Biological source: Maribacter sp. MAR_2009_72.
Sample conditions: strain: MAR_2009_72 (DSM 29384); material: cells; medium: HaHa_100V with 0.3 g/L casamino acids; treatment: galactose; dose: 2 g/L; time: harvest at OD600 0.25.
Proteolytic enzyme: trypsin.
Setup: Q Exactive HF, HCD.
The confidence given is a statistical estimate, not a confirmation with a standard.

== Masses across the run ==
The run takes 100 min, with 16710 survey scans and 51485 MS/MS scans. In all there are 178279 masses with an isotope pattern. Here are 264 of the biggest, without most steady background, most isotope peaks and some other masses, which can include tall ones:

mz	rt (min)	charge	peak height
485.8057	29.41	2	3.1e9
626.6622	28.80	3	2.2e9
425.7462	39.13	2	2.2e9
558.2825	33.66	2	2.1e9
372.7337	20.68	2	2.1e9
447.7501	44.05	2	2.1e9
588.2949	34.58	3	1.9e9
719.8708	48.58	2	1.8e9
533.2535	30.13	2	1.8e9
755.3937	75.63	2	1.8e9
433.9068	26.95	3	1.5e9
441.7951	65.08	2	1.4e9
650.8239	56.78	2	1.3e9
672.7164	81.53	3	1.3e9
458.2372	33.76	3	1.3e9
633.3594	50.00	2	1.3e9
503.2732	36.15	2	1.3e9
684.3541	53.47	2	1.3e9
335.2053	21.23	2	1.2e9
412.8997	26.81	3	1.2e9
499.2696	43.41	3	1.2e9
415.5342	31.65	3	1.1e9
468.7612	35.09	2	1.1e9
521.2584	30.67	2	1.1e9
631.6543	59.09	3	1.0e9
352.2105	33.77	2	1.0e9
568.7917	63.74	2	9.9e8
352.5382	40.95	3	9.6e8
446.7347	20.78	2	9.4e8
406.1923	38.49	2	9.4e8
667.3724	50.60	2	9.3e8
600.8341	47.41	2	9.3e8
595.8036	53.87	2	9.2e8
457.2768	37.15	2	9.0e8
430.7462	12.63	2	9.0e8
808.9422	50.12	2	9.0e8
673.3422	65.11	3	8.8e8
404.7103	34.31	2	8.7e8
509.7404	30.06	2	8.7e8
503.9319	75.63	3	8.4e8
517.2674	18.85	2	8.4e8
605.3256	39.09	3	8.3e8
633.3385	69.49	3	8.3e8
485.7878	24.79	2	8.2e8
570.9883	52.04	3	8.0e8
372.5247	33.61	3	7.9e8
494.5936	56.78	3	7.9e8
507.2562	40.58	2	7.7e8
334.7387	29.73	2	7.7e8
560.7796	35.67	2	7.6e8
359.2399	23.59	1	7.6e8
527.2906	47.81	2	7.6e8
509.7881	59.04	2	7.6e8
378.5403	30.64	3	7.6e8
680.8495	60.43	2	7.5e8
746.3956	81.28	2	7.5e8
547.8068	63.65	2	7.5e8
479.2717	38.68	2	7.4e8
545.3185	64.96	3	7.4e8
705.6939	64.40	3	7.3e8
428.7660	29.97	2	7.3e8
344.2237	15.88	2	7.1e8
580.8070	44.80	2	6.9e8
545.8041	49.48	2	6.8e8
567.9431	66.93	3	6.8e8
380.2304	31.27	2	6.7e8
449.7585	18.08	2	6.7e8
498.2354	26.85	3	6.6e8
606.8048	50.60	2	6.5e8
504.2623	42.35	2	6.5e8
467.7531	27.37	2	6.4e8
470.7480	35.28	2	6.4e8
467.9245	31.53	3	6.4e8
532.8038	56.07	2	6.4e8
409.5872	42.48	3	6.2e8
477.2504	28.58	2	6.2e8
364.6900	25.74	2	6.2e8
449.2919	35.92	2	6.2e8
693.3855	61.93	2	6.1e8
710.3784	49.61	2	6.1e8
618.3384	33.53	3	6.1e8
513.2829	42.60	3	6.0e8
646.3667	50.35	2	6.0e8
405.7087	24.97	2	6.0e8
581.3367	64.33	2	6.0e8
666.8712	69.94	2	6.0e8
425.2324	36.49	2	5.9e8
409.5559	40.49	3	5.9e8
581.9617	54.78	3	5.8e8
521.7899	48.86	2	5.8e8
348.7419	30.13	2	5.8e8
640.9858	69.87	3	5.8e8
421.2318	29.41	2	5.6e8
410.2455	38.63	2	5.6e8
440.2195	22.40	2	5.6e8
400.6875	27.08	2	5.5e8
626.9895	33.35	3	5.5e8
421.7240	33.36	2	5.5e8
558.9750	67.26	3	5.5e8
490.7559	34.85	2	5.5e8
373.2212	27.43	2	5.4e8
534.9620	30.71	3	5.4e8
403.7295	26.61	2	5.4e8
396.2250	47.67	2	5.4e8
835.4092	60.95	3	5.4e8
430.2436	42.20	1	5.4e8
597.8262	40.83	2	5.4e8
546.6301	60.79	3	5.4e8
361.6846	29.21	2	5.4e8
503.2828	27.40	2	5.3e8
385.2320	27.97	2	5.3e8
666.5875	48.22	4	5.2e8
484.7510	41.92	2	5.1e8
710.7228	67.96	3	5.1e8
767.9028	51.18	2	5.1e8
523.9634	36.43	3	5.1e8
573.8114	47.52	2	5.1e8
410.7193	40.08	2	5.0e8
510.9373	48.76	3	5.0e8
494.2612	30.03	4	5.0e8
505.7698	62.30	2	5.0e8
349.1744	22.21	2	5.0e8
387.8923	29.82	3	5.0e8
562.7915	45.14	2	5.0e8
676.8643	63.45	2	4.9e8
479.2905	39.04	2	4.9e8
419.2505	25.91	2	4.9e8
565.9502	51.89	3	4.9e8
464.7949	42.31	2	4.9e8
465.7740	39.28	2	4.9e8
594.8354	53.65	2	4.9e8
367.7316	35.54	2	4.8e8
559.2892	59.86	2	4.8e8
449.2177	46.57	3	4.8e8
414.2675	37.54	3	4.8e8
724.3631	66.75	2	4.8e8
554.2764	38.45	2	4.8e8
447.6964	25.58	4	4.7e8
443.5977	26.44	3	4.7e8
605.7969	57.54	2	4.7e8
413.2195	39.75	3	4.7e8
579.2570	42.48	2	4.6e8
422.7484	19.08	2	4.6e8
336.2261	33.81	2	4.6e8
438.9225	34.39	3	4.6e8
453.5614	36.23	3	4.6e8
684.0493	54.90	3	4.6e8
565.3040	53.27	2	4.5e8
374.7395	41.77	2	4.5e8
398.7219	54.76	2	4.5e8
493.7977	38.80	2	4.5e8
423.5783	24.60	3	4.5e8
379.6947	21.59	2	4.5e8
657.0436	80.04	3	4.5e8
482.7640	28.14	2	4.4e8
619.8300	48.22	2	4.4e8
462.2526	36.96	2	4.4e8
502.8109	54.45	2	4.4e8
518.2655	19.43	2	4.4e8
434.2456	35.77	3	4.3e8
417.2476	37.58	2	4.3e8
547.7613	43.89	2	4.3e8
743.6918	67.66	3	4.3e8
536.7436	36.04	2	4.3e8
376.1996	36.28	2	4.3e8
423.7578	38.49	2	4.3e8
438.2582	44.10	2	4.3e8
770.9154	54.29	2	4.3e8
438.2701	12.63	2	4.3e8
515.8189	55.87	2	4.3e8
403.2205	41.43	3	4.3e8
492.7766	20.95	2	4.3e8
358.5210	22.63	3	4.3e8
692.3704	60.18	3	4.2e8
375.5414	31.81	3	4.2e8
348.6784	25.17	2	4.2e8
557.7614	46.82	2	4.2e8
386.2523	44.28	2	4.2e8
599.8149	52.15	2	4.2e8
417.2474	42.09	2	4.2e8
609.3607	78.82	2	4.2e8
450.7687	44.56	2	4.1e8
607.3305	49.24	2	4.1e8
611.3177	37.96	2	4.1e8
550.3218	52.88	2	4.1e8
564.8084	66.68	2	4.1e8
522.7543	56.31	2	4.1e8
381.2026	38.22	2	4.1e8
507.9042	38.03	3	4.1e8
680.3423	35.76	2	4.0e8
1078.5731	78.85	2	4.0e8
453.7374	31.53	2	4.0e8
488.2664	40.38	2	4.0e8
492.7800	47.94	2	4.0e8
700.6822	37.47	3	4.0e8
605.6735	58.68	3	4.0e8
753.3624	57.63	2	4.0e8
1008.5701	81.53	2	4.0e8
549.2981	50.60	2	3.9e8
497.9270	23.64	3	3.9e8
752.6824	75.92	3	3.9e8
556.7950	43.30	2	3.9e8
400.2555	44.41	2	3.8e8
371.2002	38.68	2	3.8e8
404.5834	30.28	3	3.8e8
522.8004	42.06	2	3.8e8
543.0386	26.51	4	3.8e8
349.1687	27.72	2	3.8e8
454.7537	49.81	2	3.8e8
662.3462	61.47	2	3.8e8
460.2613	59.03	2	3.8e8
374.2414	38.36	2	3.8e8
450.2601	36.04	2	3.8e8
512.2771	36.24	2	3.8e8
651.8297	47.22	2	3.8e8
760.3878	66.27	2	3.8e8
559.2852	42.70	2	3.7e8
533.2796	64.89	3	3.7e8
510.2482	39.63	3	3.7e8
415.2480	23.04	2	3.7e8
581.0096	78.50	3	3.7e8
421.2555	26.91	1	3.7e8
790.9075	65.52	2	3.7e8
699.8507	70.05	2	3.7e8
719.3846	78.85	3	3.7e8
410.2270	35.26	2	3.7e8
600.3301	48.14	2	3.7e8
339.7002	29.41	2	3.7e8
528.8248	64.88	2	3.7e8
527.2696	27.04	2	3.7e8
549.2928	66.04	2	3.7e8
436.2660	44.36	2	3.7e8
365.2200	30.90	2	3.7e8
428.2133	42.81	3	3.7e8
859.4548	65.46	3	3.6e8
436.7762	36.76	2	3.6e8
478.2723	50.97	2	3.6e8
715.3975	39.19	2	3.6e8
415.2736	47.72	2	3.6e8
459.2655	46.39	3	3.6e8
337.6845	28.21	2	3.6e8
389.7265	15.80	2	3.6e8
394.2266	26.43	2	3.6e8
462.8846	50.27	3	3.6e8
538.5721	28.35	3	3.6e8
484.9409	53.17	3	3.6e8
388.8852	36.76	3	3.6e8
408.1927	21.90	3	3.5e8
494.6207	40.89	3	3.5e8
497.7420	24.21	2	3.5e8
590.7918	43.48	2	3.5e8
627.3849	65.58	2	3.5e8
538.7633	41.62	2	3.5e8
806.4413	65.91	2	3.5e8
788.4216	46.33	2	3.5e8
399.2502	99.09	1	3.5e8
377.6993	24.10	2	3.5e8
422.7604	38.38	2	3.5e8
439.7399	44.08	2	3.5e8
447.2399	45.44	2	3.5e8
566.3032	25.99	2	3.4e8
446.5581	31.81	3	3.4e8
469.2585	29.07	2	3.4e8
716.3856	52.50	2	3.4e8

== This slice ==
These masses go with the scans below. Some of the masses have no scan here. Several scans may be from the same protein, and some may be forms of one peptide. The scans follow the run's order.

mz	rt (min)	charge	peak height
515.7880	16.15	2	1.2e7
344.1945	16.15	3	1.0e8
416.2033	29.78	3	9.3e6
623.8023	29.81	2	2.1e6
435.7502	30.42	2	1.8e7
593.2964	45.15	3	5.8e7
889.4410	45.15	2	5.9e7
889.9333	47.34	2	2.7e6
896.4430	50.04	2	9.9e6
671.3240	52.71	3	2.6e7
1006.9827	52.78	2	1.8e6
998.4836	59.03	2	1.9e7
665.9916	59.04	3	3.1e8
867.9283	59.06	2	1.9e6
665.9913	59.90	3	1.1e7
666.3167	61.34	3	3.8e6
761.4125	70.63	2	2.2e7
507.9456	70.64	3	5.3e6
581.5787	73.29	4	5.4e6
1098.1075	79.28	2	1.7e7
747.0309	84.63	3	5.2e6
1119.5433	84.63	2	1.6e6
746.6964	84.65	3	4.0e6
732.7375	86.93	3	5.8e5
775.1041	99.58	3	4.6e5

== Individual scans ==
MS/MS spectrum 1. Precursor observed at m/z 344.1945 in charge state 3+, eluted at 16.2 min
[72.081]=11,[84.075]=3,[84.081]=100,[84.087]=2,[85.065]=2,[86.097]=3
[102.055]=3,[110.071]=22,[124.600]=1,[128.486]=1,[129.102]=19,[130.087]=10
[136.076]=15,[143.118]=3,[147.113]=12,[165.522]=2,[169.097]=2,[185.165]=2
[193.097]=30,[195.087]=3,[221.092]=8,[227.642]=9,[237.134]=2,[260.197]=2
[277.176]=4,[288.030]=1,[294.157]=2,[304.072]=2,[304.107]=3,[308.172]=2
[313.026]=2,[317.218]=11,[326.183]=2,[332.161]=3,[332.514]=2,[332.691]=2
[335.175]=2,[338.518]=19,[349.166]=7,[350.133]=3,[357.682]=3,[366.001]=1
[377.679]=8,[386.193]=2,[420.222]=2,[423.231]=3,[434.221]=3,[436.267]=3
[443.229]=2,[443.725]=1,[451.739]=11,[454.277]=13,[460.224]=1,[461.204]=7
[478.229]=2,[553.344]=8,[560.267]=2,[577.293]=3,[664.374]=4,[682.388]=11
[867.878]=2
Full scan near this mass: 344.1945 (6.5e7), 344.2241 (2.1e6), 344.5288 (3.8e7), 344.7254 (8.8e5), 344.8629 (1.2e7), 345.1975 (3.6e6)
Peptide candidates:
#1 KGYQ(+0.98)VHGLK: secure
From: GDP-mannose 4,6-dehydratase (gmd, A0A1H4MB17, Maribacter dokdonensis)
Fragment annotation: V immonium at 72.08 | K-17 immonium at 84.08 | L/I immonium at 86.10 | H immonium at 110.07 | y1-18 at 129.10 | y1-17 at 130.09 | Y immonium at 136.08 | y1 at 147.11 | b2-17 at 169.10 | internal-GY-28 at 193.10 | internal-HG at 195.09 | internal-GY at 221.09 | y4^2 at 227.64 | internal-VH at 237.13 | y2 at 260.20 | y5^2 at 277.18 | internal-VHG at 294.16 | internal-HGL at 308.17 | y3 at 317.22 | b3-17 at 332.16 | p-17^3 at 338.52 | b6-17^2 at 349.17 | internal-GYQ(+0.98) at 350.13 | b6^2 at 357.68 | b7-17^2 at 377.68 | b7^2 at 386.19 | y7^2 at 423.23 | b8-17^2 at 434.22 | y4-18 at 436.27 | y8-17^2 at 443.23 | y8^2 at 451.74 | y4 at 454.28 | b4-17 at 461.20 | b4 at 478.23 | y5 at 553.34 | b5-17 at 560.27 | b5 at 577.29 | y6 at 682.39

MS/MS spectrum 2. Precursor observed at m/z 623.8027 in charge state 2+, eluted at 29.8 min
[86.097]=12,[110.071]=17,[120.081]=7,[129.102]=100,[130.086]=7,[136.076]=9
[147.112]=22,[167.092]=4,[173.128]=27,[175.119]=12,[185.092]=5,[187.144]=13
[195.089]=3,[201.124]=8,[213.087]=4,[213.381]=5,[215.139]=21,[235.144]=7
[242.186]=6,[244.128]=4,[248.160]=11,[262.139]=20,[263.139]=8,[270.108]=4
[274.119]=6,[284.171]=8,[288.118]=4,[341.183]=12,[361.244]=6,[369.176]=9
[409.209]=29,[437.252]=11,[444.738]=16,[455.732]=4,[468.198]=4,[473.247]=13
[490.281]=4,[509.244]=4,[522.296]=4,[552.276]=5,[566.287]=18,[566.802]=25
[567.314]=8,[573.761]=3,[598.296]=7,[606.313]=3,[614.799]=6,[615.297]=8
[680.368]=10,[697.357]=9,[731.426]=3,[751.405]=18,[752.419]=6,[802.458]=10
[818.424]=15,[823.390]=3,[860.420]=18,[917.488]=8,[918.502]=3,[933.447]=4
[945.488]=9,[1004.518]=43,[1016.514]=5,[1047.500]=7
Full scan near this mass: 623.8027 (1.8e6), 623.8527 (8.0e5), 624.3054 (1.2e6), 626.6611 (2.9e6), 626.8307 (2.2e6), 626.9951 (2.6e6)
Peptide candidates:
#1 DWGHAKDYVR: secure
From: GDP-mannose 4,6-dehydratase (gmd, A0A1H4MB17, Maribacter dokdonensis)
Fragment annotation: H immonium at 110.07 | Y immonium at 136.08 | y1 at 175.12 | a2 at 274.12 | y3 at 437.25 | y7^2 at 444.74 | y8^2 at 473.25 | y4 at 552.28 | y9^2 at 566.29 | p-18^2 at 614.80 | p-18^2 isotope at 615.30 | y5 at 680.37 | y6 at 751.41 | y8 at 945.49

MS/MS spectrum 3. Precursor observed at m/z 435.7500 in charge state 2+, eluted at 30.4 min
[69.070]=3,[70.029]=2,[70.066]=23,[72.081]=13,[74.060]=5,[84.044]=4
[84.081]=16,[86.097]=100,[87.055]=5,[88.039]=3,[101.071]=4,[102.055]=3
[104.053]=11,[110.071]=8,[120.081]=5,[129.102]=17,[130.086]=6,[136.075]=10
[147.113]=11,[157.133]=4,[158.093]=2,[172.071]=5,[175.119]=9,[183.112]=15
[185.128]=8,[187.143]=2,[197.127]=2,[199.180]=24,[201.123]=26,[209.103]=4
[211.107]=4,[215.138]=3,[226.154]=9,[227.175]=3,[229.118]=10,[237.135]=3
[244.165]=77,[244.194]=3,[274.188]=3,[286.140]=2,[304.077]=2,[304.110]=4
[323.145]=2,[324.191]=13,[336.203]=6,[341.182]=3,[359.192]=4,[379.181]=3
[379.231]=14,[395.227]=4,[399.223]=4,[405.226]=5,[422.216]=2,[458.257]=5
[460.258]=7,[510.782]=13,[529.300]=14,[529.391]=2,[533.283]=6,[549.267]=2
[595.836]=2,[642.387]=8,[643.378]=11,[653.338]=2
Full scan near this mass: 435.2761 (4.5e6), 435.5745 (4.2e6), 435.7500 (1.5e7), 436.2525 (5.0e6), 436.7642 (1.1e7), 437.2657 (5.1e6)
Peptide candidates:
#1 EVLAVDPK: secure
From: GDP-mannose 4,6-dehydratase (gmd, A0A1H4MB17, Maribacter dokdonensis)
Fragment annotation: P immonium at 70.07 | V immonium at 72.08 | E-18 immonium at 84.04 | K-17 immonium at 84.08 | L/I immonium at 86.10 | D immonium at 88.04 | a1 at 102.06 | y1-18 at 129.10 | y1-17 at 130.09 | y1 at 147.11 | internal-LA-28 at 157.13 | internal-LA at 185.13 | a2 at 201.12 | b2-18 at 211.11 | y2-18 at 226.15 | b2 at 229.12 | y2 at 244.17 | internal-AVD at 286.14 | b3-18 at 324.19 | y3-18 at 341.18 | y3 at 359.19 | b4-18 at 395.23 | internal-LAVD at 399.22 | y4 at 458.26 | y5 at 529.30 | y6 at 642.39

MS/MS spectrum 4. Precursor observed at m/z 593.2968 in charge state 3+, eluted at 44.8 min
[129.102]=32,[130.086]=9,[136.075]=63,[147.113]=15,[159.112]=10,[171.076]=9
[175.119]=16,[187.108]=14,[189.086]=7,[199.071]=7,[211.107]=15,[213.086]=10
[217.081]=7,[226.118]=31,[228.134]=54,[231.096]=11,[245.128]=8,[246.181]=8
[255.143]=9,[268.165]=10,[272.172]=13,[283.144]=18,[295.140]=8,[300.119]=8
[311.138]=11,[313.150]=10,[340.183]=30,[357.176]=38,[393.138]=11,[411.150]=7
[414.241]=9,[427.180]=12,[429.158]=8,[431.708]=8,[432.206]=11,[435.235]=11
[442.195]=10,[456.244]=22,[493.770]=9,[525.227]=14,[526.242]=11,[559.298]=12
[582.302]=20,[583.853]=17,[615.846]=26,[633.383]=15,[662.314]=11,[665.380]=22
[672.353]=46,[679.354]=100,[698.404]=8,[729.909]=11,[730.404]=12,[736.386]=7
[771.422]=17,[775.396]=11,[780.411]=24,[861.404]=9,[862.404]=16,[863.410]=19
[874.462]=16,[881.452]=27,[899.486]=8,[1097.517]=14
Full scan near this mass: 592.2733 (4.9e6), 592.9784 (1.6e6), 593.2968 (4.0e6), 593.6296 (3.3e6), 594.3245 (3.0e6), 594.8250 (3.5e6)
Peptide candidates:
#1 VQEVPQSETTPFYPR: secure
From: GDP-mannose 4,6-dehydratase (gmd, A0A1H4MB17, Maribacter dokdonensis)
Fragment annotation: Y immonium at 136.08 | y1 at 175.12 | internal-SE-28 at 189.09 | internal-SE-18 at 199.07 | b2-17 at 211.11 | internal-ET-18 at 213.09 | internal-SE at 217.08 | internal-PQ at 226.12 | b2 at 228.13 | internal-ET at 231.10 | internal-PF at 245.13 | y2-17 at 255.14 | y2 at 272.17 | y4-17^2 at 283.14 | internal-PQS-18 at 295.14 | internal-FY at 311.14 | internal-PQS at 313.15 | y5^2 at 340.18 | b3 at 357.18 | y3 at 435.24 | internal-PQSE at 442.20 | b4 at 456.24 | y4 at 582.30 | y5 at 679.35 | y6 at 780.41 | y7 at 881.45 | y9 at 1097.52

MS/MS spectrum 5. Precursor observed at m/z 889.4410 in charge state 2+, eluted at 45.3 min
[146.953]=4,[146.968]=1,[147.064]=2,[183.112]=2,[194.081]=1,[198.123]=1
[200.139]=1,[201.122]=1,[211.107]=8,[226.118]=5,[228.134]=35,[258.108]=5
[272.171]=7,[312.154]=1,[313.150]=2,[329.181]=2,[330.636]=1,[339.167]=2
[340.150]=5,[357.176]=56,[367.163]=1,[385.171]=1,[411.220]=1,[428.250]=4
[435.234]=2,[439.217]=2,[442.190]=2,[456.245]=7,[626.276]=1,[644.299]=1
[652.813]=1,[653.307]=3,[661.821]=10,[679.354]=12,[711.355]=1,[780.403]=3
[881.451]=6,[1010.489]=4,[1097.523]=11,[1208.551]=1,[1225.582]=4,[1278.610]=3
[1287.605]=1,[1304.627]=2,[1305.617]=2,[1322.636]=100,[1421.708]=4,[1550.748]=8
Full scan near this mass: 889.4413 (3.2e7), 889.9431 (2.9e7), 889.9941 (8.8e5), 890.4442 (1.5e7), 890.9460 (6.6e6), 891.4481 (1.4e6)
The same neutral mass as scan 4, at another charge and at about the same time. Shared peaks include scan 4's b3, b4, y2, y3, y5, y6, y7 and y9.
Peptide candidates:
#1 VQEVPQSETTPFYPR: secure
From: GDP-mannose 4,6-dehydratase (gmd, A0A1H4MB17, Maribacter dokdonensis)
Fragment annotation: internal-PQ-28 at 198.12 | a2 at 200.14 | b2-17 at 211.11 | internal-PQ at 226.12 | b2 at 228.13 | internal-QE at 258.11 | y2 at 272.17 | internal-PQS at 313.15 | a3 at 329.18 | b3-18 at 339.17 | b3-17 at 340.15 | b3 at 357.18 | a4 at 428.25 | y3 at 435.23 | b4-17 at 439.22 | internal-PQSE at 442.19 | b4 at 456.25 | y11-18^2 at 652.81 | y11-17^2 at 653.31 | y11^2 at 661.82 | y5 at 679.35 | y12^2 at 711.36 | y6 at 780.40 | y7 at 881.45 | y8 at 1010.49 | y9 at 1097.52 | y10-17 at 1208.55 | y10 at 1225.58 | y11-18 at 1304.63 | y11-17 at 1305.62 | y11 at 1322.64 | y12 at 1421.71 | y13 at 1550.75

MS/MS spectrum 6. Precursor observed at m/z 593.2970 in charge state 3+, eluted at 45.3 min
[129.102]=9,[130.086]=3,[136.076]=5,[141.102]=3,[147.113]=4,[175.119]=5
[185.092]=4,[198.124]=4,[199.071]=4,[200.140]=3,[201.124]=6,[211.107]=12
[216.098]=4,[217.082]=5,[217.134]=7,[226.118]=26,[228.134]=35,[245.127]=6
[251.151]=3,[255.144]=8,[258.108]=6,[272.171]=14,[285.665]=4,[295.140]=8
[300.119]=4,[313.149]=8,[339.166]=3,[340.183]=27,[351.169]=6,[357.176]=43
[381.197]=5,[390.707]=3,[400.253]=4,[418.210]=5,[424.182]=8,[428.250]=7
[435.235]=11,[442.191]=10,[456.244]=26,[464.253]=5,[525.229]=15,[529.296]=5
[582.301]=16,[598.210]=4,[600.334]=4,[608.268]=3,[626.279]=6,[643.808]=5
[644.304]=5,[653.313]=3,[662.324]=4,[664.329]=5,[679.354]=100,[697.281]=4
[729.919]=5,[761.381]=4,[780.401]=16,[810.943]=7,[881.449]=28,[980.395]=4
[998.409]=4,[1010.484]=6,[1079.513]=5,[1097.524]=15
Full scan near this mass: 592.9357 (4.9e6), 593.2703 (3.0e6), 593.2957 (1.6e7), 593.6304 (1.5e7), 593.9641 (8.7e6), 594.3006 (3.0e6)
Same precursor as scan 4. Recurring here: scan 4's y2, y3, y4, y5, y5^2, y6, y7 and y9.
Peptide candidates:
#1 VQEVPQSETTPFYPR: secure
From: GDP-mannose 4,6-dehydratase (gmd, A0A1H4MB17, Maribacter dokdonensis)
Fragment annotation: Y immonium at 136.08 | y1 at 175.12 | internal-PQ-28 at 198.12 | internal-SE-18 at 199.07 | a2 at 200.14 | b2-17 at 211.11 | internal-QS at 216.10 | internal-SE at 217.08 | internal-PF-28 at 217.13 | internal-PQ at 226.12 | b2 at 228.13 | internal-PF at 245.13 | y2-17 at 255.14 | internal-QE at 258.11 | y2 at 272.17 | internal-PQS-18 at 295.14 | internal-PQS at 313.15 | b3-18 at 339.17 | y5^2 at 340.18 | b3 at 357.18 | y6^2 at 390.71 | y3-17 at 418.21 | a4 at 428.25 | y3 at 435.24 | internal-PQSE at 442.19 | b4 at 456.24 | y4 at 582.30 | y11-17^2 at 653.31 | y5-17 at 662.32 | b6-17 at 664.33 | y5 at 679.35 | y6 at 780.40 | y7 at 881.45 | y8 at 1010.48 | y9-18 at 1079.51 | y9 at 1097.52

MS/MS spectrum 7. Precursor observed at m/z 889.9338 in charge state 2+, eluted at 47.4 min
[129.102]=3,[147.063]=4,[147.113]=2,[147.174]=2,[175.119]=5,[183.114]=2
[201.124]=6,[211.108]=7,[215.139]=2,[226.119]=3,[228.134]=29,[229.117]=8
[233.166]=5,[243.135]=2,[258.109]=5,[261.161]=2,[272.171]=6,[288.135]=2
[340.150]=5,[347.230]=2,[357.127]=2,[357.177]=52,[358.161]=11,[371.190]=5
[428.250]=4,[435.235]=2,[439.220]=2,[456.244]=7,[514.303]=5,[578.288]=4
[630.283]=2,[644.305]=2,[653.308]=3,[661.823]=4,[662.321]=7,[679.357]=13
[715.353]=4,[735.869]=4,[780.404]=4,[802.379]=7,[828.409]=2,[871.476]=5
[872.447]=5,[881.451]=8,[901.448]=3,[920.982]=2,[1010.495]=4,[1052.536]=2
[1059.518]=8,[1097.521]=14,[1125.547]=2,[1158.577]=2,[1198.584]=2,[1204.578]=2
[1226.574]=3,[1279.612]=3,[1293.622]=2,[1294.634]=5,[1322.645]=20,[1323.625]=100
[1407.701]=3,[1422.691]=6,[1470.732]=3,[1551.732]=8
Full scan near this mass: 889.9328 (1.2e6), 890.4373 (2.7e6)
Compared with scan 6, the neutral mass is about 0.98 Da heavier. Recurring here: scan 6's y1, y2, y3, y5, y6, y7, y8 and y9.
Peptide candidates:
#1 VQEVPQ(+0.98)SETTPFYPR: secure
From: GDP-mannose 4,6-dehydratase (gmd, A0A1H4MB17, Maribacter dokdonensis)
Fragment annotation: y1 at 175.12 | internal-EV-28 at 201.12 | b2-17 at 211.11 | b2 at 228.13 | internal-EV at 229.12 | internal-QE at 258.11 | y2 at 272.17 | b3-17 at 340.15 | b3 at 357.18 | a4 at 428.25 | y3 at 435.24 | b4-17 at 439.22 | b4 at 456.24 | y11-18^2 at 653.31 | y11^2 at 662.32 | y5 at 679.36 | y6 at 780.40 | y7 at 881.45 | y8 at 1010.50 | y9 at 1097.52 | y10 at 1226.57 | y11 at 1323.63 | y12 at 1422.69 | y13 at 1551.73

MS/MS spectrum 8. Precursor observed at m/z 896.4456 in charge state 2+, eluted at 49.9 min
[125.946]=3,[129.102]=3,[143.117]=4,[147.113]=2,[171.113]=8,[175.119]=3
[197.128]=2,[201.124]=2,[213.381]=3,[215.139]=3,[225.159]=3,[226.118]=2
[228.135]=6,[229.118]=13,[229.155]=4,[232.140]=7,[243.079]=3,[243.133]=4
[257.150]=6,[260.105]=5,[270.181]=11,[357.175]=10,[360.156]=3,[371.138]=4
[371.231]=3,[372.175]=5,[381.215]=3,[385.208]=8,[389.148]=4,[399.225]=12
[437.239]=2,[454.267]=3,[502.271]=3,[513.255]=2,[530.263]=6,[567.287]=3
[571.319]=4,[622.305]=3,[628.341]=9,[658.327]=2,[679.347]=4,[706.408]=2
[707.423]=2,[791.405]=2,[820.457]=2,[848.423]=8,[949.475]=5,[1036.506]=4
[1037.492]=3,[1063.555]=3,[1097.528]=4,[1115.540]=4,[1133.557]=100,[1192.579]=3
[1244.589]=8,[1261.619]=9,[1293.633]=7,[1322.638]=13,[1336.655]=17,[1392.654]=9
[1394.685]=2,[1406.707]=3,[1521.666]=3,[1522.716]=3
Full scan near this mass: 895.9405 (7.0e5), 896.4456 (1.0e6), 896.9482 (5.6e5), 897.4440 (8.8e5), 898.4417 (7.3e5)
Peptide candidates: none found

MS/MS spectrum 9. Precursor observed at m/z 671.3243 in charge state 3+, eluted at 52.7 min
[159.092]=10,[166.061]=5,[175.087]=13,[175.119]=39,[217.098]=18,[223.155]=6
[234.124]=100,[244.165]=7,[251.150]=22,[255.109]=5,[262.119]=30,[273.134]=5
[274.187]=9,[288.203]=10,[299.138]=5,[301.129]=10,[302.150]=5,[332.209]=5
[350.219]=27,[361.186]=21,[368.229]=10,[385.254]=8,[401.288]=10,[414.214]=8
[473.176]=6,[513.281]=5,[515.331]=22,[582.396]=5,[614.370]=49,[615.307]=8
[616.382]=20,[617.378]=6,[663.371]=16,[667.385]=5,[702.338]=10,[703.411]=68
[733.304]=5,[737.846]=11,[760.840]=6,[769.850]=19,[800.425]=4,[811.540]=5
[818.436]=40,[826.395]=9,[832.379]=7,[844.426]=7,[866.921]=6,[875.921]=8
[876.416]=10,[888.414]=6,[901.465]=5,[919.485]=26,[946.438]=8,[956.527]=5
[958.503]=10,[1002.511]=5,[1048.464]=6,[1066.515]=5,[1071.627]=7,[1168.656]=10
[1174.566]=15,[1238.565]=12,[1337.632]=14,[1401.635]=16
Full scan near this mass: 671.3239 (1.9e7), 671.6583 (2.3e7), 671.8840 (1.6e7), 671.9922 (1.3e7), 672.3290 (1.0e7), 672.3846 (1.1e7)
Peptide candidates:
#1 NFVLHYGDM(+15.99)TDSTNLIR: secure
From: GDP-mannose 4,6-dehydratase (gmd, A0A1H4MB17, Maribacter dokdonensis)
Fragment annotation: y1 at 175.12 | internal-LH-28 at 223.16 | a2 at 234.12 | internal-LH at 251.15 | b2 at 262.12 | internal-HY-28 at 273.13 | y2 at 288.20 | internal-HY at 301.13 | internal-VLH at 350.22 | b3 at 361.19 | y3 at 401.29 | internal-LHY at 414.21 | internal-HYGD at 473.18 | internal-VLHY at 513.28 | y4 at 515.33 | y5 at 616.38 | y6 at 703.41 | y13-64^2 at 737.85 | y13-18^2 at 760.84 | y13^2 at 769.85 | y7-18 at 800.43 | y7 at 818.44 | y14^2 at 826.40 | y15-18^2 at 866.92 | y15^2 at 875.92 | y15^2 isotope at 876.42 | y8-18 at 901.47 | y8 at 919.49 | b8 at 946.44 | y9 at 1066.52 | y11-64 at 1174.57 | y11 at 1238.57 | y12-64 at 1337.63 | y12 at 1401.64

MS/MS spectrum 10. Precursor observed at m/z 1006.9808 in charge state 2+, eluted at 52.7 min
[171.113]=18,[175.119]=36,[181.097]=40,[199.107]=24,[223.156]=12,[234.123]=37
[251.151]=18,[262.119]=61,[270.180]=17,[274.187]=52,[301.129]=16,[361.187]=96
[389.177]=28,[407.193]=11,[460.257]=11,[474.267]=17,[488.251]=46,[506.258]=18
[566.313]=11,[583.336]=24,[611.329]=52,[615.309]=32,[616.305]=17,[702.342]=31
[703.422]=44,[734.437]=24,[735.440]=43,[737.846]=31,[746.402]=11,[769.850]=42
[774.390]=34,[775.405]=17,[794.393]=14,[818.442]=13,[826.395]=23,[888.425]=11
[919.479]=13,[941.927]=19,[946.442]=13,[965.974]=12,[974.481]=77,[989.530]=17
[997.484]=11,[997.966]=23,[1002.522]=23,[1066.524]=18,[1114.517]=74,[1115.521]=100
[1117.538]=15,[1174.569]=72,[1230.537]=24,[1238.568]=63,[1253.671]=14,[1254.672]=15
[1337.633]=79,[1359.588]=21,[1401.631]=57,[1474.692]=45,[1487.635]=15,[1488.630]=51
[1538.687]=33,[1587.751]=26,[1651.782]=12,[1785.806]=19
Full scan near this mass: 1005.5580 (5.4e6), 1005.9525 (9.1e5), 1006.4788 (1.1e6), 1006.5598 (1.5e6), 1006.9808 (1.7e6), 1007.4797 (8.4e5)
Peptide candidates:
#1 NFVLHYGDM(+15.99)TDSTNLIR isolated at M+1: secure
From: GDP-mannose 4,6-dehydratase (gmd, A0A1H4MB17, Maribacter dokdonensis)
Fragment annotation: y1 at 175.12 | a2 at 234.12 | b2 at 262.12 | b3 at 361.19 | b4 at 474.27 | a5 at 583.34 | b5 at 611.33 | y13-64^2 at 737.85 | a6 at 746.40 | y13^2 at 769.85 | b6 at 774.39 | y14-64^2 at 794.39 | y7 at 818.44 | y14^2 at 826.40 | y8 at 919.48 | b8 at 946.44 | p-64^2 at 974.48 | p-18^2 at 997.48 | p-17^2 at 997.97 | y9-64 at 1002.52 | y9 at 1066.52 | y11-64 at 1174.57 | y11 at 1238.57 | y12-64 at 1337.63 | y12 at 1401.63 | y13-64 at 1474.69 | y13 at 1538.69 | y14 at 1651.78

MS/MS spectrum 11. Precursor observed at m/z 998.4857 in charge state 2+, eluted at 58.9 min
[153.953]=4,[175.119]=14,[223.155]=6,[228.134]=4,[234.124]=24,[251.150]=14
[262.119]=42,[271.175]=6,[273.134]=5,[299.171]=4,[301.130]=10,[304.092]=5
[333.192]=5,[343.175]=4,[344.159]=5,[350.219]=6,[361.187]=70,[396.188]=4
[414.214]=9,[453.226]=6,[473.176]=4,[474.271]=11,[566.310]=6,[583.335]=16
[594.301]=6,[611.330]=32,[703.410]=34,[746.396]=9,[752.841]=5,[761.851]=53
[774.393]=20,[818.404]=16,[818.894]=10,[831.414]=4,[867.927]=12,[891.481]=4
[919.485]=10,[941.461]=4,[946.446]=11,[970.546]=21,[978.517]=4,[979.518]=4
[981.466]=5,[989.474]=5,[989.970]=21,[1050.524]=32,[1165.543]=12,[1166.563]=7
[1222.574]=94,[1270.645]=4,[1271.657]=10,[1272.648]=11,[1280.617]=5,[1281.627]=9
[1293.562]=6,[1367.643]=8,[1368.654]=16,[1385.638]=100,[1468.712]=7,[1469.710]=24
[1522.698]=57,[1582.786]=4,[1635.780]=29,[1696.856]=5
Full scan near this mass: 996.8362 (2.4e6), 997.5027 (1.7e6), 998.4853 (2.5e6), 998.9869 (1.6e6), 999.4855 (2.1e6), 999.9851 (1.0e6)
Against scan 9, the neutral mass is about 15.99 Da lighter. Shared peaks include scan 9's b2, b3, b8, y1, y6 and y8. Shifted by that mass, divided by the ion's charge: scan 9's y9 to 1050.52, y11 to 1222.57, y12 to 1385.64, y13^2 to 761.85, y15^2 to 867.93.
Peptide candidates:
#1 NFVLHYGDMTDSTNLIR: secure
From: GDP-mannose 4,6-dehydratase (gmd, A0A1H4MB17, Maribacter dokdonensis)
Fragment annotation: y1 at 175.12 | internal-LH-28 at 223.16 | internal-NL at 228.13 | a2 at 234.12 | internal-LH at 251.15 | b2 at 262.12 | y2-17 at 271.18 | internal-HY-28 at 273.13 | internal-HY at 301.13 | a3 at 333.19 | b3-18 at 343.18 | b3-17 at 344.16 | internal-VLH at 350.22 | b3 at 361.19 | internal-LHY at 414.21 | internal-HYGD at 473.18 | b4 at 474.27 | a5 at 583.34 | b5-17 at 594.30 | b5 at 611.33 | y6 at 703.41 | a6 at 746.40 | y13-18^2 at 752.84 | y13^2 at 761.85 | b6 at 774.39 | b7 at 831.41 | y15^2 at 867.93 | y8 at 919.49 | y16^2 at 941.46 | b8 at 946.45 | p-18^2 at 989.47 | p-17^2 at 989.97 | y9 at 1050.52 | y10 at 1165.54 | y11 at 1222.57 | b11 at 1293.56 | y12 at 1385.64 | y13 at 1522.70 | y14 at 1635.78

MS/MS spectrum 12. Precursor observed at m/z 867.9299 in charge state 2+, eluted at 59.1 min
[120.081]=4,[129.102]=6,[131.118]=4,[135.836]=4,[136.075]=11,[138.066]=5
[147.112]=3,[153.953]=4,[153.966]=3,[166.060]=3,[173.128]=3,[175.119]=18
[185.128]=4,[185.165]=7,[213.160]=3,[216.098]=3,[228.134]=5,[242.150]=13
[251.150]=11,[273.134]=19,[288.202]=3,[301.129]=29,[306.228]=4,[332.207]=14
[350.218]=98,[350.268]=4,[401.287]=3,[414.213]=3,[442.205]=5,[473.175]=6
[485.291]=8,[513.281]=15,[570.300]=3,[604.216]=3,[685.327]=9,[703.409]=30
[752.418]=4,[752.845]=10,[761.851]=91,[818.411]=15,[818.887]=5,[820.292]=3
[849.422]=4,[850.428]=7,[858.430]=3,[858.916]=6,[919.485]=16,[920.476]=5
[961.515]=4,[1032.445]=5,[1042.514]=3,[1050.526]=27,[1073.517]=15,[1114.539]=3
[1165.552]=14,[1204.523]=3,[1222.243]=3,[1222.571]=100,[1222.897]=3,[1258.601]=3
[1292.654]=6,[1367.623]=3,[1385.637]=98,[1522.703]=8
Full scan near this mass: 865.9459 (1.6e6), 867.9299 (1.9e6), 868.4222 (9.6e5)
Against scan 11, this peptide measures about 261.11 Da lighter. The two peak together, so the shorter may have broken off the longer in the ion source. Shared peaks include scan 11's y6, y8, y9, y10, y11, y12, y13 and y13^2. Shifted by that mass: scan 11's b4 to 213.16 (b2 here), b5 to 350.22 (b3 here), b6 to 513.28 (b4 here), b7 to 570.30 (b5 here), b8 to 685.33 (b6 here).
Peptide candidates:
#1 VLHYGDMTDSTNLIR: secure
From: GDP-mannose 4,6-dehydratase (gmd, A0A1H4MB17, Maribacter dokdonensis)
Fragment annotation: Y immonium at 136.08 | y1 at 175.12 | a2 at 185.17 | b2 at 213.16 | internal-TN at 216.10 | internal-NL at 228.13 | internal-LH at 251.15 | internal-HY-28 at 273.13 | y2 at 288.20 | internal-HY at 301.13 | b3-18 at 332.21 | b3 at 350.22 | y3 at 401.29 | internal-LHY at 414.21 | internal-HYGD at 473.18 | b4 at 513.28 | b5 at 570.30 | b6 at 685.33 | y6 at 703.41 | y13-18^2 at 752.85 | y13^2 at 761.85 | p-18^2 at 858.92 | y8 at 919.49 | b9 at 1032.45 | y9 at 1050.53 | y10 at 1165.55 | y11 at 1222.57 | y12-18 at 1367.62 | y12 at 1385.64 | y13 at 1522.70

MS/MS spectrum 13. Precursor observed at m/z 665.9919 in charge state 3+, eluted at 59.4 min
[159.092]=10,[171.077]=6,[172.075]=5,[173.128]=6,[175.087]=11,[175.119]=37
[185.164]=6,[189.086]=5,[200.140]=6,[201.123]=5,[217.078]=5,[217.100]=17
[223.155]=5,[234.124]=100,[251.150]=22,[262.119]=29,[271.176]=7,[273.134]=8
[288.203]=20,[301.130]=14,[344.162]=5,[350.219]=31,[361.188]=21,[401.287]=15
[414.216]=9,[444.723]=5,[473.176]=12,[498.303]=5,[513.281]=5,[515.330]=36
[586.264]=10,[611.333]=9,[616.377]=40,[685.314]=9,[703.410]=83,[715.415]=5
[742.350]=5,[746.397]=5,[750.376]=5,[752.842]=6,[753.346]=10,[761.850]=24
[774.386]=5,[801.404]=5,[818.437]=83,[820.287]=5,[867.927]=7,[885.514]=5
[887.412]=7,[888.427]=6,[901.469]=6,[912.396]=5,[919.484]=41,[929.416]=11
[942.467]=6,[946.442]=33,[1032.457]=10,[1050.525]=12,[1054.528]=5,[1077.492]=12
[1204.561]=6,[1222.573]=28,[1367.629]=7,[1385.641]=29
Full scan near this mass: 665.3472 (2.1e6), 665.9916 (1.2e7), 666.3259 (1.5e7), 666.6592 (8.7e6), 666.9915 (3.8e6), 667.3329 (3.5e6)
The same neutral mass as scan 11, in a different charge state and at about the same time. Shared peaks include that scan's y1, y6, y8, y9, y11, y12, y13^2 and y15^2.
Peptide candidates:
#1 NFVLHYGDMTDSTNLIR: secure
From: GDP-mannose 4,6-dehydratase (gmd, A0A1H4MB17, Maribacter dokdonensis)
Fragment annotation: internal-ST-18 at 171.08 | y1 at 175.12 | internal-ST at 189.09 | internal-LH-28 at 223.16 | a2 at 234.12 | internal-LH at 251.15 | b2 at 262.12 | y2-17 at 271.18 | internal-HY-28 at 273.13 | y2 at 288.20 | internal-HY at 301.13 | b3-17 at 344.16 | internal-VLH at 350.22 | b3 at 361.19 | y3 at 401.29 | internal-LHY at 414.22 | internal-HYGD at 473.18 | y4-17 at 498.30 | internal-VLHY at 513.28 | y4 at 515.33 | b5 at 611.33 | y5 at 616.38 | y6 at 703.41 | a6 at 746.40 | y13-18^2 at 752.84 | y13-18^2 isotope at 753.35 | y13^2 at 761.85 | b6 at 774.39 | y7-17 at 801.40 | y7 at 818.44 | y15^2 at 867.93 | y8-18 at 901.47 | y8 at 919.48 | b8-17 at 929.42 | b8 at 946.44 | y9 at 1050.53 | b9 at 1077.49 | y11-18 at 1204.56 | y11 at 1222.57 | y12-18 at 1367.63 | y12 at 1385.64

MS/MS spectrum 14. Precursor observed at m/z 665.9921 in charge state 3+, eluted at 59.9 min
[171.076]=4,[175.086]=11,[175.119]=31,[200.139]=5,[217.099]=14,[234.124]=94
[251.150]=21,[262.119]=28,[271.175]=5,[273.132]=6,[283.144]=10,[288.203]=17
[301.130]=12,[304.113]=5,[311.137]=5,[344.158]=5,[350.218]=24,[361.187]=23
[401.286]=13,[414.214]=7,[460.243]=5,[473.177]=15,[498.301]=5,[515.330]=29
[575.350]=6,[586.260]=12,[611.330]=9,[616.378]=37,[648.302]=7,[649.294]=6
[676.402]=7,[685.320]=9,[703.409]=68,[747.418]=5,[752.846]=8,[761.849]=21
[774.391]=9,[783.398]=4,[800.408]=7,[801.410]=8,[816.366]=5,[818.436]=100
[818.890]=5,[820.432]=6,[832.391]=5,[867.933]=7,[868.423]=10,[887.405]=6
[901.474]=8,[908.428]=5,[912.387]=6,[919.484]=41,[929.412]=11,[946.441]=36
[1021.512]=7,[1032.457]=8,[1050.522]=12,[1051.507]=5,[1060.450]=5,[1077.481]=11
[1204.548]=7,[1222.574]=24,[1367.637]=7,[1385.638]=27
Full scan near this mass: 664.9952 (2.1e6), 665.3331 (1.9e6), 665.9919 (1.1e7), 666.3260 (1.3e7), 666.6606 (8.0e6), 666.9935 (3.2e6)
Same precursor as scan 13. Shared peaks include that scan's y6, y7, y8, y9, y11, y12, y13^2 and y15^2.
Peptide candidates:
#1 NFVLHYGDMTDSTNLIR: secure
From: GDP-mannose 4,6-dehydratase (gmd, A0A1H4MB17, Maribacter dokdonensis)
Fragment annotation: y1 at 175.12 | a2 at 234.12 | internal-LH at 251.15 | b2 at 262.12 | y2-17 at 271.18 | internal-HY-28 at 273.13 | y2 at 288.20 | internal-HY at 301.13 | internal-TDS at 304.11 | b3-17 at 344.16 | internal-VLH at 350.22 | b3 at 361.19 | y3 at 401.29 | internal-LHY at 414.21 | y8^2 at 460.24 | internal-HYGD at 473.18 | y4-17 at 498.30 | y4 at 515.33 | b5 at 611.33 | y5 at 616.38 | y6 at 703.41 | y13-18^2 at 752.85 | y13^2 at 761.85 | b6 at 774.39 | y7-17 at 801.41 | y7 at 818.44 | y15^2 at 867.93 | y8-18 at 901.47 | y8 at 919.48 | b8-17 at 929.41 | b8 at 946.44 | y9 at 1050.52 | b9-17 at 1060.45 | b9 at 1077.48 | y11 at 1222.57 | y12-18 at 1367.64 | y12 at 1385.64

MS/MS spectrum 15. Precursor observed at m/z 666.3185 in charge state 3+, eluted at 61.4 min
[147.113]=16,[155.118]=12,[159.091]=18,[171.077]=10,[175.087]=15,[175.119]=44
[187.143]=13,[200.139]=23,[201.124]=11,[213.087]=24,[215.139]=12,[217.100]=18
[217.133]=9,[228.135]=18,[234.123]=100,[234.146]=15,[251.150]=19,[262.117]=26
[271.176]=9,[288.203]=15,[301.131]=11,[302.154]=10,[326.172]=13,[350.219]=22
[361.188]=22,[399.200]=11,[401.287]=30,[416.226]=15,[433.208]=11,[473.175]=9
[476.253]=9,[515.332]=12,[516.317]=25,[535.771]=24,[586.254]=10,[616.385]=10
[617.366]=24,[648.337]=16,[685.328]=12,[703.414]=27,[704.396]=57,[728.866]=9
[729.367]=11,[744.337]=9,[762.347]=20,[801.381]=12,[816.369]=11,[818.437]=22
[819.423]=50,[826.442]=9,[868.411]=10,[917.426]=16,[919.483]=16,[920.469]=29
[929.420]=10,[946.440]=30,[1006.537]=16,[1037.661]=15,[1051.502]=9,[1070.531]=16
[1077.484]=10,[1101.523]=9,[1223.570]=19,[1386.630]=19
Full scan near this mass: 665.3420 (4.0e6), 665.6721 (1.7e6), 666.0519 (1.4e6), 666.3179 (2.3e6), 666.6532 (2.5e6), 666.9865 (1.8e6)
Against scan 11, the neutral mass is about 0.98 Da heavier. Recurring here: scan 11's b2, b3, b8 and y1. Shifted by that mass: scan 11's y6 to 704.40, y8 to 920.47, y9 to 1051.50, y11 to 1223.57, y12 to 1386.63.
Peptide candidates:
#1 NFVLHYGDMTDSTN(+0.98)LIR: probable
From: GDP-mannose 4,6-dehydratase (gmd, A0A1H4MB17, Maribacter dokdonensis)
Fragment annotation: y1 at 175.12 | a2 at 234.12 | internal-LH at 251.15 | b2 at 262.12 | y2-17 at 271.18 | y2 at 288.20 | internal-HY at 301.13 | internal-VLH at 350.22 | b3 at 361.19 | y3 at 401.29 | internal-HYGD at 473.18 | y4 at 516.32 | y5 at 617.37 | y6 at 704.40 | y13^2 at 762.35 | y7 at 819.42 | y15^2 at 868.41 | y8 at 920.47 | b8-17 at 929.42 | b8 at 946.44 | y9 at 1051.50 | b9 at 1077.48 | y11 at 1223.57 | y12 at 1386.63

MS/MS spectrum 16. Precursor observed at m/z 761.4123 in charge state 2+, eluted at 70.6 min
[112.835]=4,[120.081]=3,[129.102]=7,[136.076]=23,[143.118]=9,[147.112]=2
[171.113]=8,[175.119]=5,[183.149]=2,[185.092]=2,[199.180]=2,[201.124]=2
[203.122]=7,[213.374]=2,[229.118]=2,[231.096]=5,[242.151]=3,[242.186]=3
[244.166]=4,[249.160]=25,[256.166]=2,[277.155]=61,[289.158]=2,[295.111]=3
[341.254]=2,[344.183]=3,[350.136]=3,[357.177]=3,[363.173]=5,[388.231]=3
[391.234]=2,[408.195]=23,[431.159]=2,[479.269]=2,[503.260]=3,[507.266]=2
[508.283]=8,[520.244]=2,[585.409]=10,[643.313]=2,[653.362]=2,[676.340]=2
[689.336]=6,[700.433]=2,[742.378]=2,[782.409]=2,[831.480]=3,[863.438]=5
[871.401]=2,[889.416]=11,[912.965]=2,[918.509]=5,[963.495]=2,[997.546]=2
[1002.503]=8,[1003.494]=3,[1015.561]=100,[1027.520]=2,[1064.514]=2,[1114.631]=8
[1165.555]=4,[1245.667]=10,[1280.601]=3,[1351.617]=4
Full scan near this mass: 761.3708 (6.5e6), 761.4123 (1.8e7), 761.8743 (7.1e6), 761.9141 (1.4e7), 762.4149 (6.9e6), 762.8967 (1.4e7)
Peptide candidates:
#1 LYMVPSMDLVVVR: secure
Fragment annotation: Y immonium at 136.08 | y1 at 175.12 | internal-PS at 185.09 | internal-DL-28 at 201.12 | internal-DL at 229.12 | a2 at 249.16 | b2 at 277.16 | internal-YM at 295.11 | b3 at 408.20 | internal-PSMD at 431.16 | a4 at 479.27 | b4 at 507.27 | y9^2 at 508.28 | y5 at 585.41 | internal-PSMDLV at 643.31 | y6 at 700.43 | y7 at 831.48 | y8 at 918.51 | y9-18 at 997.55 | y9 at 1015.56 | y10 at 1114.63 | y11 at 1245.67
Apparently also in the isolation window: AVADYLEAWDVNR (2+), giving b2 at 171.11 | b3 at 242.15 | b4 at 357.18 | y3 at 388.23 | y4 at 503.26 | b5 at 520.24 | y5 at 689.34 | y7 at 889.42 | y8 at 1002.50

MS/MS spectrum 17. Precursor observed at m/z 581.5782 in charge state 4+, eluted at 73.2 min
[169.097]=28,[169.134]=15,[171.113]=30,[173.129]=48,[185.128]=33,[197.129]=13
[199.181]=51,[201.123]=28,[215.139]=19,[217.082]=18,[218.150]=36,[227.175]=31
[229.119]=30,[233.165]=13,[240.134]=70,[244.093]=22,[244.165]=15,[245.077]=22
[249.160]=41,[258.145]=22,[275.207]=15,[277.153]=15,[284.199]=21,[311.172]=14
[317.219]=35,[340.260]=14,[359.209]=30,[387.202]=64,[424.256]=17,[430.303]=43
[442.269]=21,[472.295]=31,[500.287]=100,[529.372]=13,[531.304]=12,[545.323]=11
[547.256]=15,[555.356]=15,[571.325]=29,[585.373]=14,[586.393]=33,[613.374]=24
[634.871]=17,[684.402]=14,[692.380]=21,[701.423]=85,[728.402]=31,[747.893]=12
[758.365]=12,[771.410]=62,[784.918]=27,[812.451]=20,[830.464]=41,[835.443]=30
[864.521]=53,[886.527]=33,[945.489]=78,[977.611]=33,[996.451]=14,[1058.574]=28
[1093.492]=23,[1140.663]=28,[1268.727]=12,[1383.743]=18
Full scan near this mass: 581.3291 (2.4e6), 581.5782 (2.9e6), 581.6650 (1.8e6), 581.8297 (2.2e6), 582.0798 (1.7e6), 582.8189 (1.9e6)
Peptide candidates:
#1 VALITGVTGQDGAYLSEFLLKK: secure
From: GDP-mannose 4,6-dehydratase (gmd, A0A1H4MB17, Maribacter dokdonensis)
Fragment annotation: b2 at 171.11 | y2 at 275.21 | b3 at 284.20 | y7-17^2 at 424.26 | b6 at 555.36 | y11^2 at 634.87 | y12^2 at 692.38 | y13-17^2 at 747.89 | y14^2 at 784.92 | y15^2 at 835.44 | y7 at 864.52 | y8 at 977.61 | y9 at 1140.66 | y11 at 1268.73 | y12 at 1383.74

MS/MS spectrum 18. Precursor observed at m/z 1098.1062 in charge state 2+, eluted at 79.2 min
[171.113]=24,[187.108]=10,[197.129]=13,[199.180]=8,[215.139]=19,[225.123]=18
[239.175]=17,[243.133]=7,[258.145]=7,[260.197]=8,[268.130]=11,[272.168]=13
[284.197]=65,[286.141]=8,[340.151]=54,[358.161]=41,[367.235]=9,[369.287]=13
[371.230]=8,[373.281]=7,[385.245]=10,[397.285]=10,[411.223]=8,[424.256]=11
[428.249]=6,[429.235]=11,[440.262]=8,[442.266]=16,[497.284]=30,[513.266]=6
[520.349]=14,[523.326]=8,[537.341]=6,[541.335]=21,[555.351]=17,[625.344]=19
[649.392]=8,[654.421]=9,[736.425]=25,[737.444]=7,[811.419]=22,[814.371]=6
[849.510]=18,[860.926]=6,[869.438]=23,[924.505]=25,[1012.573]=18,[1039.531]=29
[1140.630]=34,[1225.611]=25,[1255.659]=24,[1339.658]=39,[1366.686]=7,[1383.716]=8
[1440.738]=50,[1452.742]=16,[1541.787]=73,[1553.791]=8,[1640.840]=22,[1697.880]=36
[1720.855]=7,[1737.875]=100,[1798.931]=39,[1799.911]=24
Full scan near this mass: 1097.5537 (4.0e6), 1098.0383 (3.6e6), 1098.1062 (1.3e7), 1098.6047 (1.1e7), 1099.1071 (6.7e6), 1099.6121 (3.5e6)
Compared with scan 17, the neutral mass is about 128.09 Da lighter. The peaks in common include scan 17's b2, b3 and b6. Moved by the same mass: scan 17's y7 to 736.43 (y6 here), y8 to 849.51 (y7 here), y9 to 1012.57 (y8 here), y11 to 1140.63 (y10 here), y12 to 1255.66 (y11 here).
Peptide candidates:
#1 VALITGVTGQDGAYLSEFLLK: secure
From: GDP-mannose 4,6-dehydratase (gmd, A0A1H4MB17, Maribacter dokdonensis)
Fragment annotation: b2 at 171.11 | internal-IT-18 at 197.13 | internal-IT at 215.14 | internal-TGV at 258.15 | y2 at 260.20 | b3 at 284.20 | a4 at 369.29 | internal-ITGV at 371.23 | y3 at 373.28 | internal-LITG at 385.25 | b4 at 397.29 | y4 at 520.35 | b6-18 at 537.34 | b6 at 555.35 | y5 at 649.39 | b7 at 654.42 | y6 at 736.43 | y7 at 849.51 | y8 at 1012.57 | y10 at 1140.63 | y11 at 1255.66 | y12-17 at 1366.69 | y12 at 1383.72 | y13 at 1440.74 | y14 at 1541.79 | y16 at 1697.88 | y17 at 1798.93

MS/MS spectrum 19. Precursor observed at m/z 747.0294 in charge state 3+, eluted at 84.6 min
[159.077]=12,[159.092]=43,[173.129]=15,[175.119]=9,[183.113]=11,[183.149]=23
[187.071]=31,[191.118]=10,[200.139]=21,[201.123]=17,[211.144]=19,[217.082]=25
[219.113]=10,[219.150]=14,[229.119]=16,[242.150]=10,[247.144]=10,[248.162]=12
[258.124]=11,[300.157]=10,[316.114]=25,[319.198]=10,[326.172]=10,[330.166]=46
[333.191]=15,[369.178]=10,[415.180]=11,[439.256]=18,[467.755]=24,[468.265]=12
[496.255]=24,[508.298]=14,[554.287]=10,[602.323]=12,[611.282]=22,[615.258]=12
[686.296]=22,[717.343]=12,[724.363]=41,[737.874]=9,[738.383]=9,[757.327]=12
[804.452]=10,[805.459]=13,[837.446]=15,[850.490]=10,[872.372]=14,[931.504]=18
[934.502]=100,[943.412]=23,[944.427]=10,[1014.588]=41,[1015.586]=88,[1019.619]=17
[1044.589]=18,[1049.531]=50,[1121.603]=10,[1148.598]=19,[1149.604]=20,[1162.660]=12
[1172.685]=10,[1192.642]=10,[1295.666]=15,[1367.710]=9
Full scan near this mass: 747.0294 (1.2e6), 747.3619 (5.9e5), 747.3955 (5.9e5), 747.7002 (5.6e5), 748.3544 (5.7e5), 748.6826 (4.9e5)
Peptide candidates:
#1 ADEVEAAWAFVDPILDYWK isolated at M+1: secure
Fragment annotation: a2 at 159.08 | W immonium at 159.09 | internal-PI-28 at 183.15 | b2 at 187.07 | internal-AF-28 at 191.12 | internal-EV-28 at 201.12 | internal-PI at 211.14 | internal-AF at 219.11 | internal-FV-28 at 219.15 | internal-EV at 229.12 | internal-FV at 247.14 | internal-AW at 258.12 | internal-VEA at 300.16 | b3 at 316.11 | internal-DPI at 326.17 | y2 at 333.19 | b4 at 415.18 | internal-DPIL at 439.26 | y7^2 at 467.76 | y3 at 496.26 | y4 at 611.28 | b6 at 615.26 | b7 at 686.30 | y5 at 724.36 | y6 at 837.45 | b8 at 872.37 | y7 at 934.50 | b9 at 943.41 | y8 at 1049.53 | y9 at 1148.60 | y9 isotope at 1149.60 | y10 at 1295.67

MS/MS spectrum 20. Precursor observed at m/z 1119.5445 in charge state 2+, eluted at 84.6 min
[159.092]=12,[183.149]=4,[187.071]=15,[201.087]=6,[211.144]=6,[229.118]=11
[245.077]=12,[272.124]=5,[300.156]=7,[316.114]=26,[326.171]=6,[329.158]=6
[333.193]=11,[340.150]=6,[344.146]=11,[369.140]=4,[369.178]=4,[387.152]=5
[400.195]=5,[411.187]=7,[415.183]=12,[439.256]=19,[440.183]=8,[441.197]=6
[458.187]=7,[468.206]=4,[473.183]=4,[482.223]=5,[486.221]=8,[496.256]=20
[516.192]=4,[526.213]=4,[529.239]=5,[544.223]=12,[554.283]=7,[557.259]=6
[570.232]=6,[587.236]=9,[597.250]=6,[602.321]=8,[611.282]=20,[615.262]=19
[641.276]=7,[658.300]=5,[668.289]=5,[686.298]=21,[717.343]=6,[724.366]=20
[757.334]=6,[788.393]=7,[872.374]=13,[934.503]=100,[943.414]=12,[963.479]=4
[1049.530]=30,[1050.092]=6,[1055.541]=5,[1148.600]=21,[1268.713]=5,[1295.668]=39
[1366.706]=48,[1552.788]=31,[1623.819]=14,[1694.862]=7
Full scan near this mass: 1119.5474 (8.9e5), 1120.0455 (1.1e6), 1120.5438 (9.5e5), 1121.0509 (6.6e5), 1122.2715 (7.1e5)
Peptide candidates:
#1 ADEVEAAWAFVDPILDYWK: secure
Fragment annotation: W immonium at 159.09 | internal-PI-28 at 183.15 | b2 at 187.07 | internal-EA at 201.09 | internal-PI at 211.14 | internal-EV at 229.12 | internal-DE at 245.08 | internal-EAA at 272.12 | internal-VEA at 300.16 | b3 at 316.11 | internal-DPI at 326.17 | y2 at 333.19 | internal-DEV at 344.15 | internal-AAWA at 400.20 | b4 at 415.18 | internal-DPIL at 439.26 | y3 at 496.26 | b5-18 at 526.21 | b5 at 544.22 | b6-18 at 597.25 | internal-PILDY at 602.32 | y4 at 611.28 | b6 at 615.26 | a7 at 658.30 | b7-18 at 668.29 | b7 at 686.30 | y5 at 724.37 | internal-PILDYW at 788.39 | b8 at 872.37 | y7 at 934.50 | b9 at 943.41 | y8 at 1049.53 | y9 at 1148.60 | y10 at 1295.67 | y11 at 1366.71 | y12 at 1552.79 | y13 at 1623.82 | y14 at 1694.86

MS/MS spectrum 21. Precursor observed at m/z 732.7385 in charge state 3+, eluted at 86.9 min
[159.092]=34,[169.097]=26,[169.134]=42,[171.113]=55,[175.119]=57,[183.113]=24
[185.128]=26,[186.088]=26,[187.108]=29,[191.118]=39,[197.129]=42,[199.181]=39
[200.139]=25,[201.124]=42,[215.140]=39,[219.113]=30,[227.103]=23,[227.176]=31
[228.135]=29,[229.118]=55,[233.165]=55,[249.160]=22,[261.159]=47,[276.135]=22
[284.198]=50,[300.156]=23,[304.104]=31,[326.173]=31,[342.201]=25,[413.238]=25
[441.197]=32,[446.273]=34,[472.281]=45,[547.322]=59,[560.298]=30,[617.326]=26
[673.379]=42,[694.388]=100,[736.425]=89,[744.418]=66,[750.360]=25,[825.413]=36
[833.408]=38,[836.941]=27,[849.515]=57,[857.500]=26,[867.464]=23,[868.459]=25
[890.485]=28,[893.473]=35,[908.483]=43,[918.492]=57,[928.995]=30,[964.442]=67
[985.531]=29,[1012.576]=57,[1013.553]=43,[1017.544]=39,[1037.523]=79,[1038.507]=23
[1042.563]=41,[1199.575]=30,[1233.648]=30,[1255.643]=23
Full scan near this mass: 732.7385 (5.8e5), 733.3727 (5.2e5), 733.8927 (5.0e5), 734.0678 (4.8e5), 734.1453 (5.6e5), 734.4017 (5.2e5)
Peptide candidates:
#1 VALITGVTGQDGAYLSEFLLK isolated at M+1: probable
From: GDP-mannose 4,6-dehydratase (gmd, A0A1H4MB17, Maribacter dokdonensis)
Fragment annotation: b2 at 171.11 | b3 at 284.20 | y6 at 736.43 | y7 at 849.52 | y8 at 1012.58

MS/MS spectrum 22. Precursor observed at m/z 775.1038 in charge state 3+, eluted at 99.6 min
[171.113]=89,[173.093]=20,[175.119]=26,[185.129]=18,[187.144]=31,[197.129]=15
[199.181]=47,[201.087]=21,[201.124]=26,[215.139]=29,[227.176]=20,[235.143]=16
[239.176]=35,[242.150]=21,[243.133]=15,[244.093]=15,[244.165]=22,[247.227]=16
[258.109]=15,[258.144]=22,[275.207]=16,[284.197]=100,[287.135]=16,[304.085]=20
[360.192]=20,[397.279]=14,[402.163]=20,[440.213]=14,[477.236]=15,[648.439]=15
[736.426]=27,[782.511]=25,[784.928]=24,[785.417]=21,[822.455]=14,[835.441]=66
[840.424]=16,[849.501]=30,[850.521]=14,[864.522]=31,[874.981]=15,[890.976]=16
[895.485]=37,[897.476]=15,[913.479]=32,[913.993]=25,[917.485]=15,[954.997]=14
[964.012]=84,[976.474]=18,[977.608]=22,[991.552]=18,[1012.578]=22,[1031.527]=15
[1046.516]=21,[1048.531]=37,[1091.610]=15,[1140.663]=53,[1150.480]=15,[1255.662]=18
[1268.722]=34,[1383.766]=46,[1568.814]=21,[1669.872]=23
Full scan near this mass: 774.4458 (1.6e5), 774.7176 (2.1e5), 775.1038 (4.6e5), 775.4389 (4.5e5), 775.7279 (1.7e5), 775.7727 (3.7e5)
Same neutral mass as scan 17, in a different charge state, but 26 min later. Shared peaks include that scan's y2, y7, y8, y9, y11, y12, y14^2 and y15^2.
Peptide candidates:
#1 VALITGVTGQDGAYLSEFLLKK: secure
From: GDP-mannose 4,6-dehydratase (gmd, A0A1H4MB17, Maribacter dokdonensis)
Fragment annotation: b2 at 171.11 | internal-AL at 185.13 | internal-IT-28 at 187.14 | internal-IT-18 at 197.13 | internal-LI-28 at 199.18 | internal-VT at 201.12 | internal-IT at 215.14 | internal-LI at 227.18 | internal-QD at 244.09 | internal-TGV at 258.14 | y2 at 275.21 | b3 at 284.20 | internal-TGQ at 287.14 | b4 at 397.28 | internal-TGQD at 402.16 | internal-LSEF at 477.24 | y5 at 648.44 | y14^2 at 784.93 | y15^2 at 835.44 | y7 at 864.52 | y17^2 at 913.48 | y18-18^2 at 955.00 | y18^2 at 964.01 | y8 at 977.61 | y9 at 1140.66 | y11 at 1268.72 | y12 at 1383.77 | y14 at 1568.81 | y15 at 1669.87

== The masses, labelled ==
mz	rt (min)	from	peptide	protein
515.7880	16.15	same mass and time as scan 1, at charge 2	KGYQ(+0.98)VHGLK	gmd
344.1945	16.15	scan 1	KGYQ(+0.98)VHGLK	gmd
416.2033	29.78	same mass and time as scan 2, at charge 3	DWGHAKDYVR	gmd
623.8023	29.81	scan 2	DWGHAKDYVR	gmd
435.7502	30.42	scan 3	EVLAVDPK	gmd
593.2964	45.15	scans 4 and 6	VQEVPQSETTPFYPR	gmd
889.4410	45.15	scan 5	VQEVPQSETTPFYPR	gmd
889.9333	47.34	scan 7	VQEVPQ(+0.98)SETTPFYPR	gmd
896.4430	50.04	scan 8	unknown	-
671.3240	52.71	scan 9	NFVLHYGDM(+15.99)TDSTNLIR	gmd
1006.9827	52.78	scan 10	NFVLHYGDM(+15.99)TDSTNLIR isolated at M+1	gmd
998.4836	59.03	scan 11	NFVLHYGDMTDSTNLIR	gmd
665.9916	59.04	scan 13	NFVLHYGDMTDSTNLIR	gmd
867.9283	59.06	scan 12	VLHYGDMTDSTNLIR	gmd
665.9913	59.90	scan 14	NFVLHYGDMTDSTNLIR	gmd
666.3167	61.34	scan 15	NFVLHYGDMTDSTN(+0.98)LIR	gmd
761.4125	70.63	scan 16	LYMVPSMDLVVVR	-
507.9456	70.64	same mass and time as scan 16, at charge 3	LYMVPSMDLVVVR	-
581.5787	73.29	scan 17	VALITGVTGQDGAYLSEFLLKK	gmd
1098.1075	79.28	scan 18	VALITGVTGQDGAYLSEFLLK	gmd
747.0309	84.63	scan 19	ADEVEAAWAFVDPILDYWK isolated at M+1	-
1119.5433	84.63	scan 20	ADEVEAAWAFVDPILDYWK	-
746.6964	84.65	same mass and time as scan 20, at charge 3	ADEVEAAWAFVDPILDYWK	-
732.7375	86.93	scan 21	VALITGVTGQDGAYLSEFLLK isolated at M+1	gmd
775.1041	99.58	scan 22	VALITGVTGQDGAYLSEFLLKK	gmd

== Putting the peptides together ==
- Scans 1, 2, 3, 4, 5, 6, 7, 9, 10, 11, 12, 13, 14, 15, 17, 18, 21 and 22: 8 peptides of GDP-mannose 4,6-dehydratase (gmd, A0A1H4MB17, Maribacter dokdonensis). These scans cover residues 3-32, 56-72, 139-153, 225-234 and 301-308 of its 370 residues.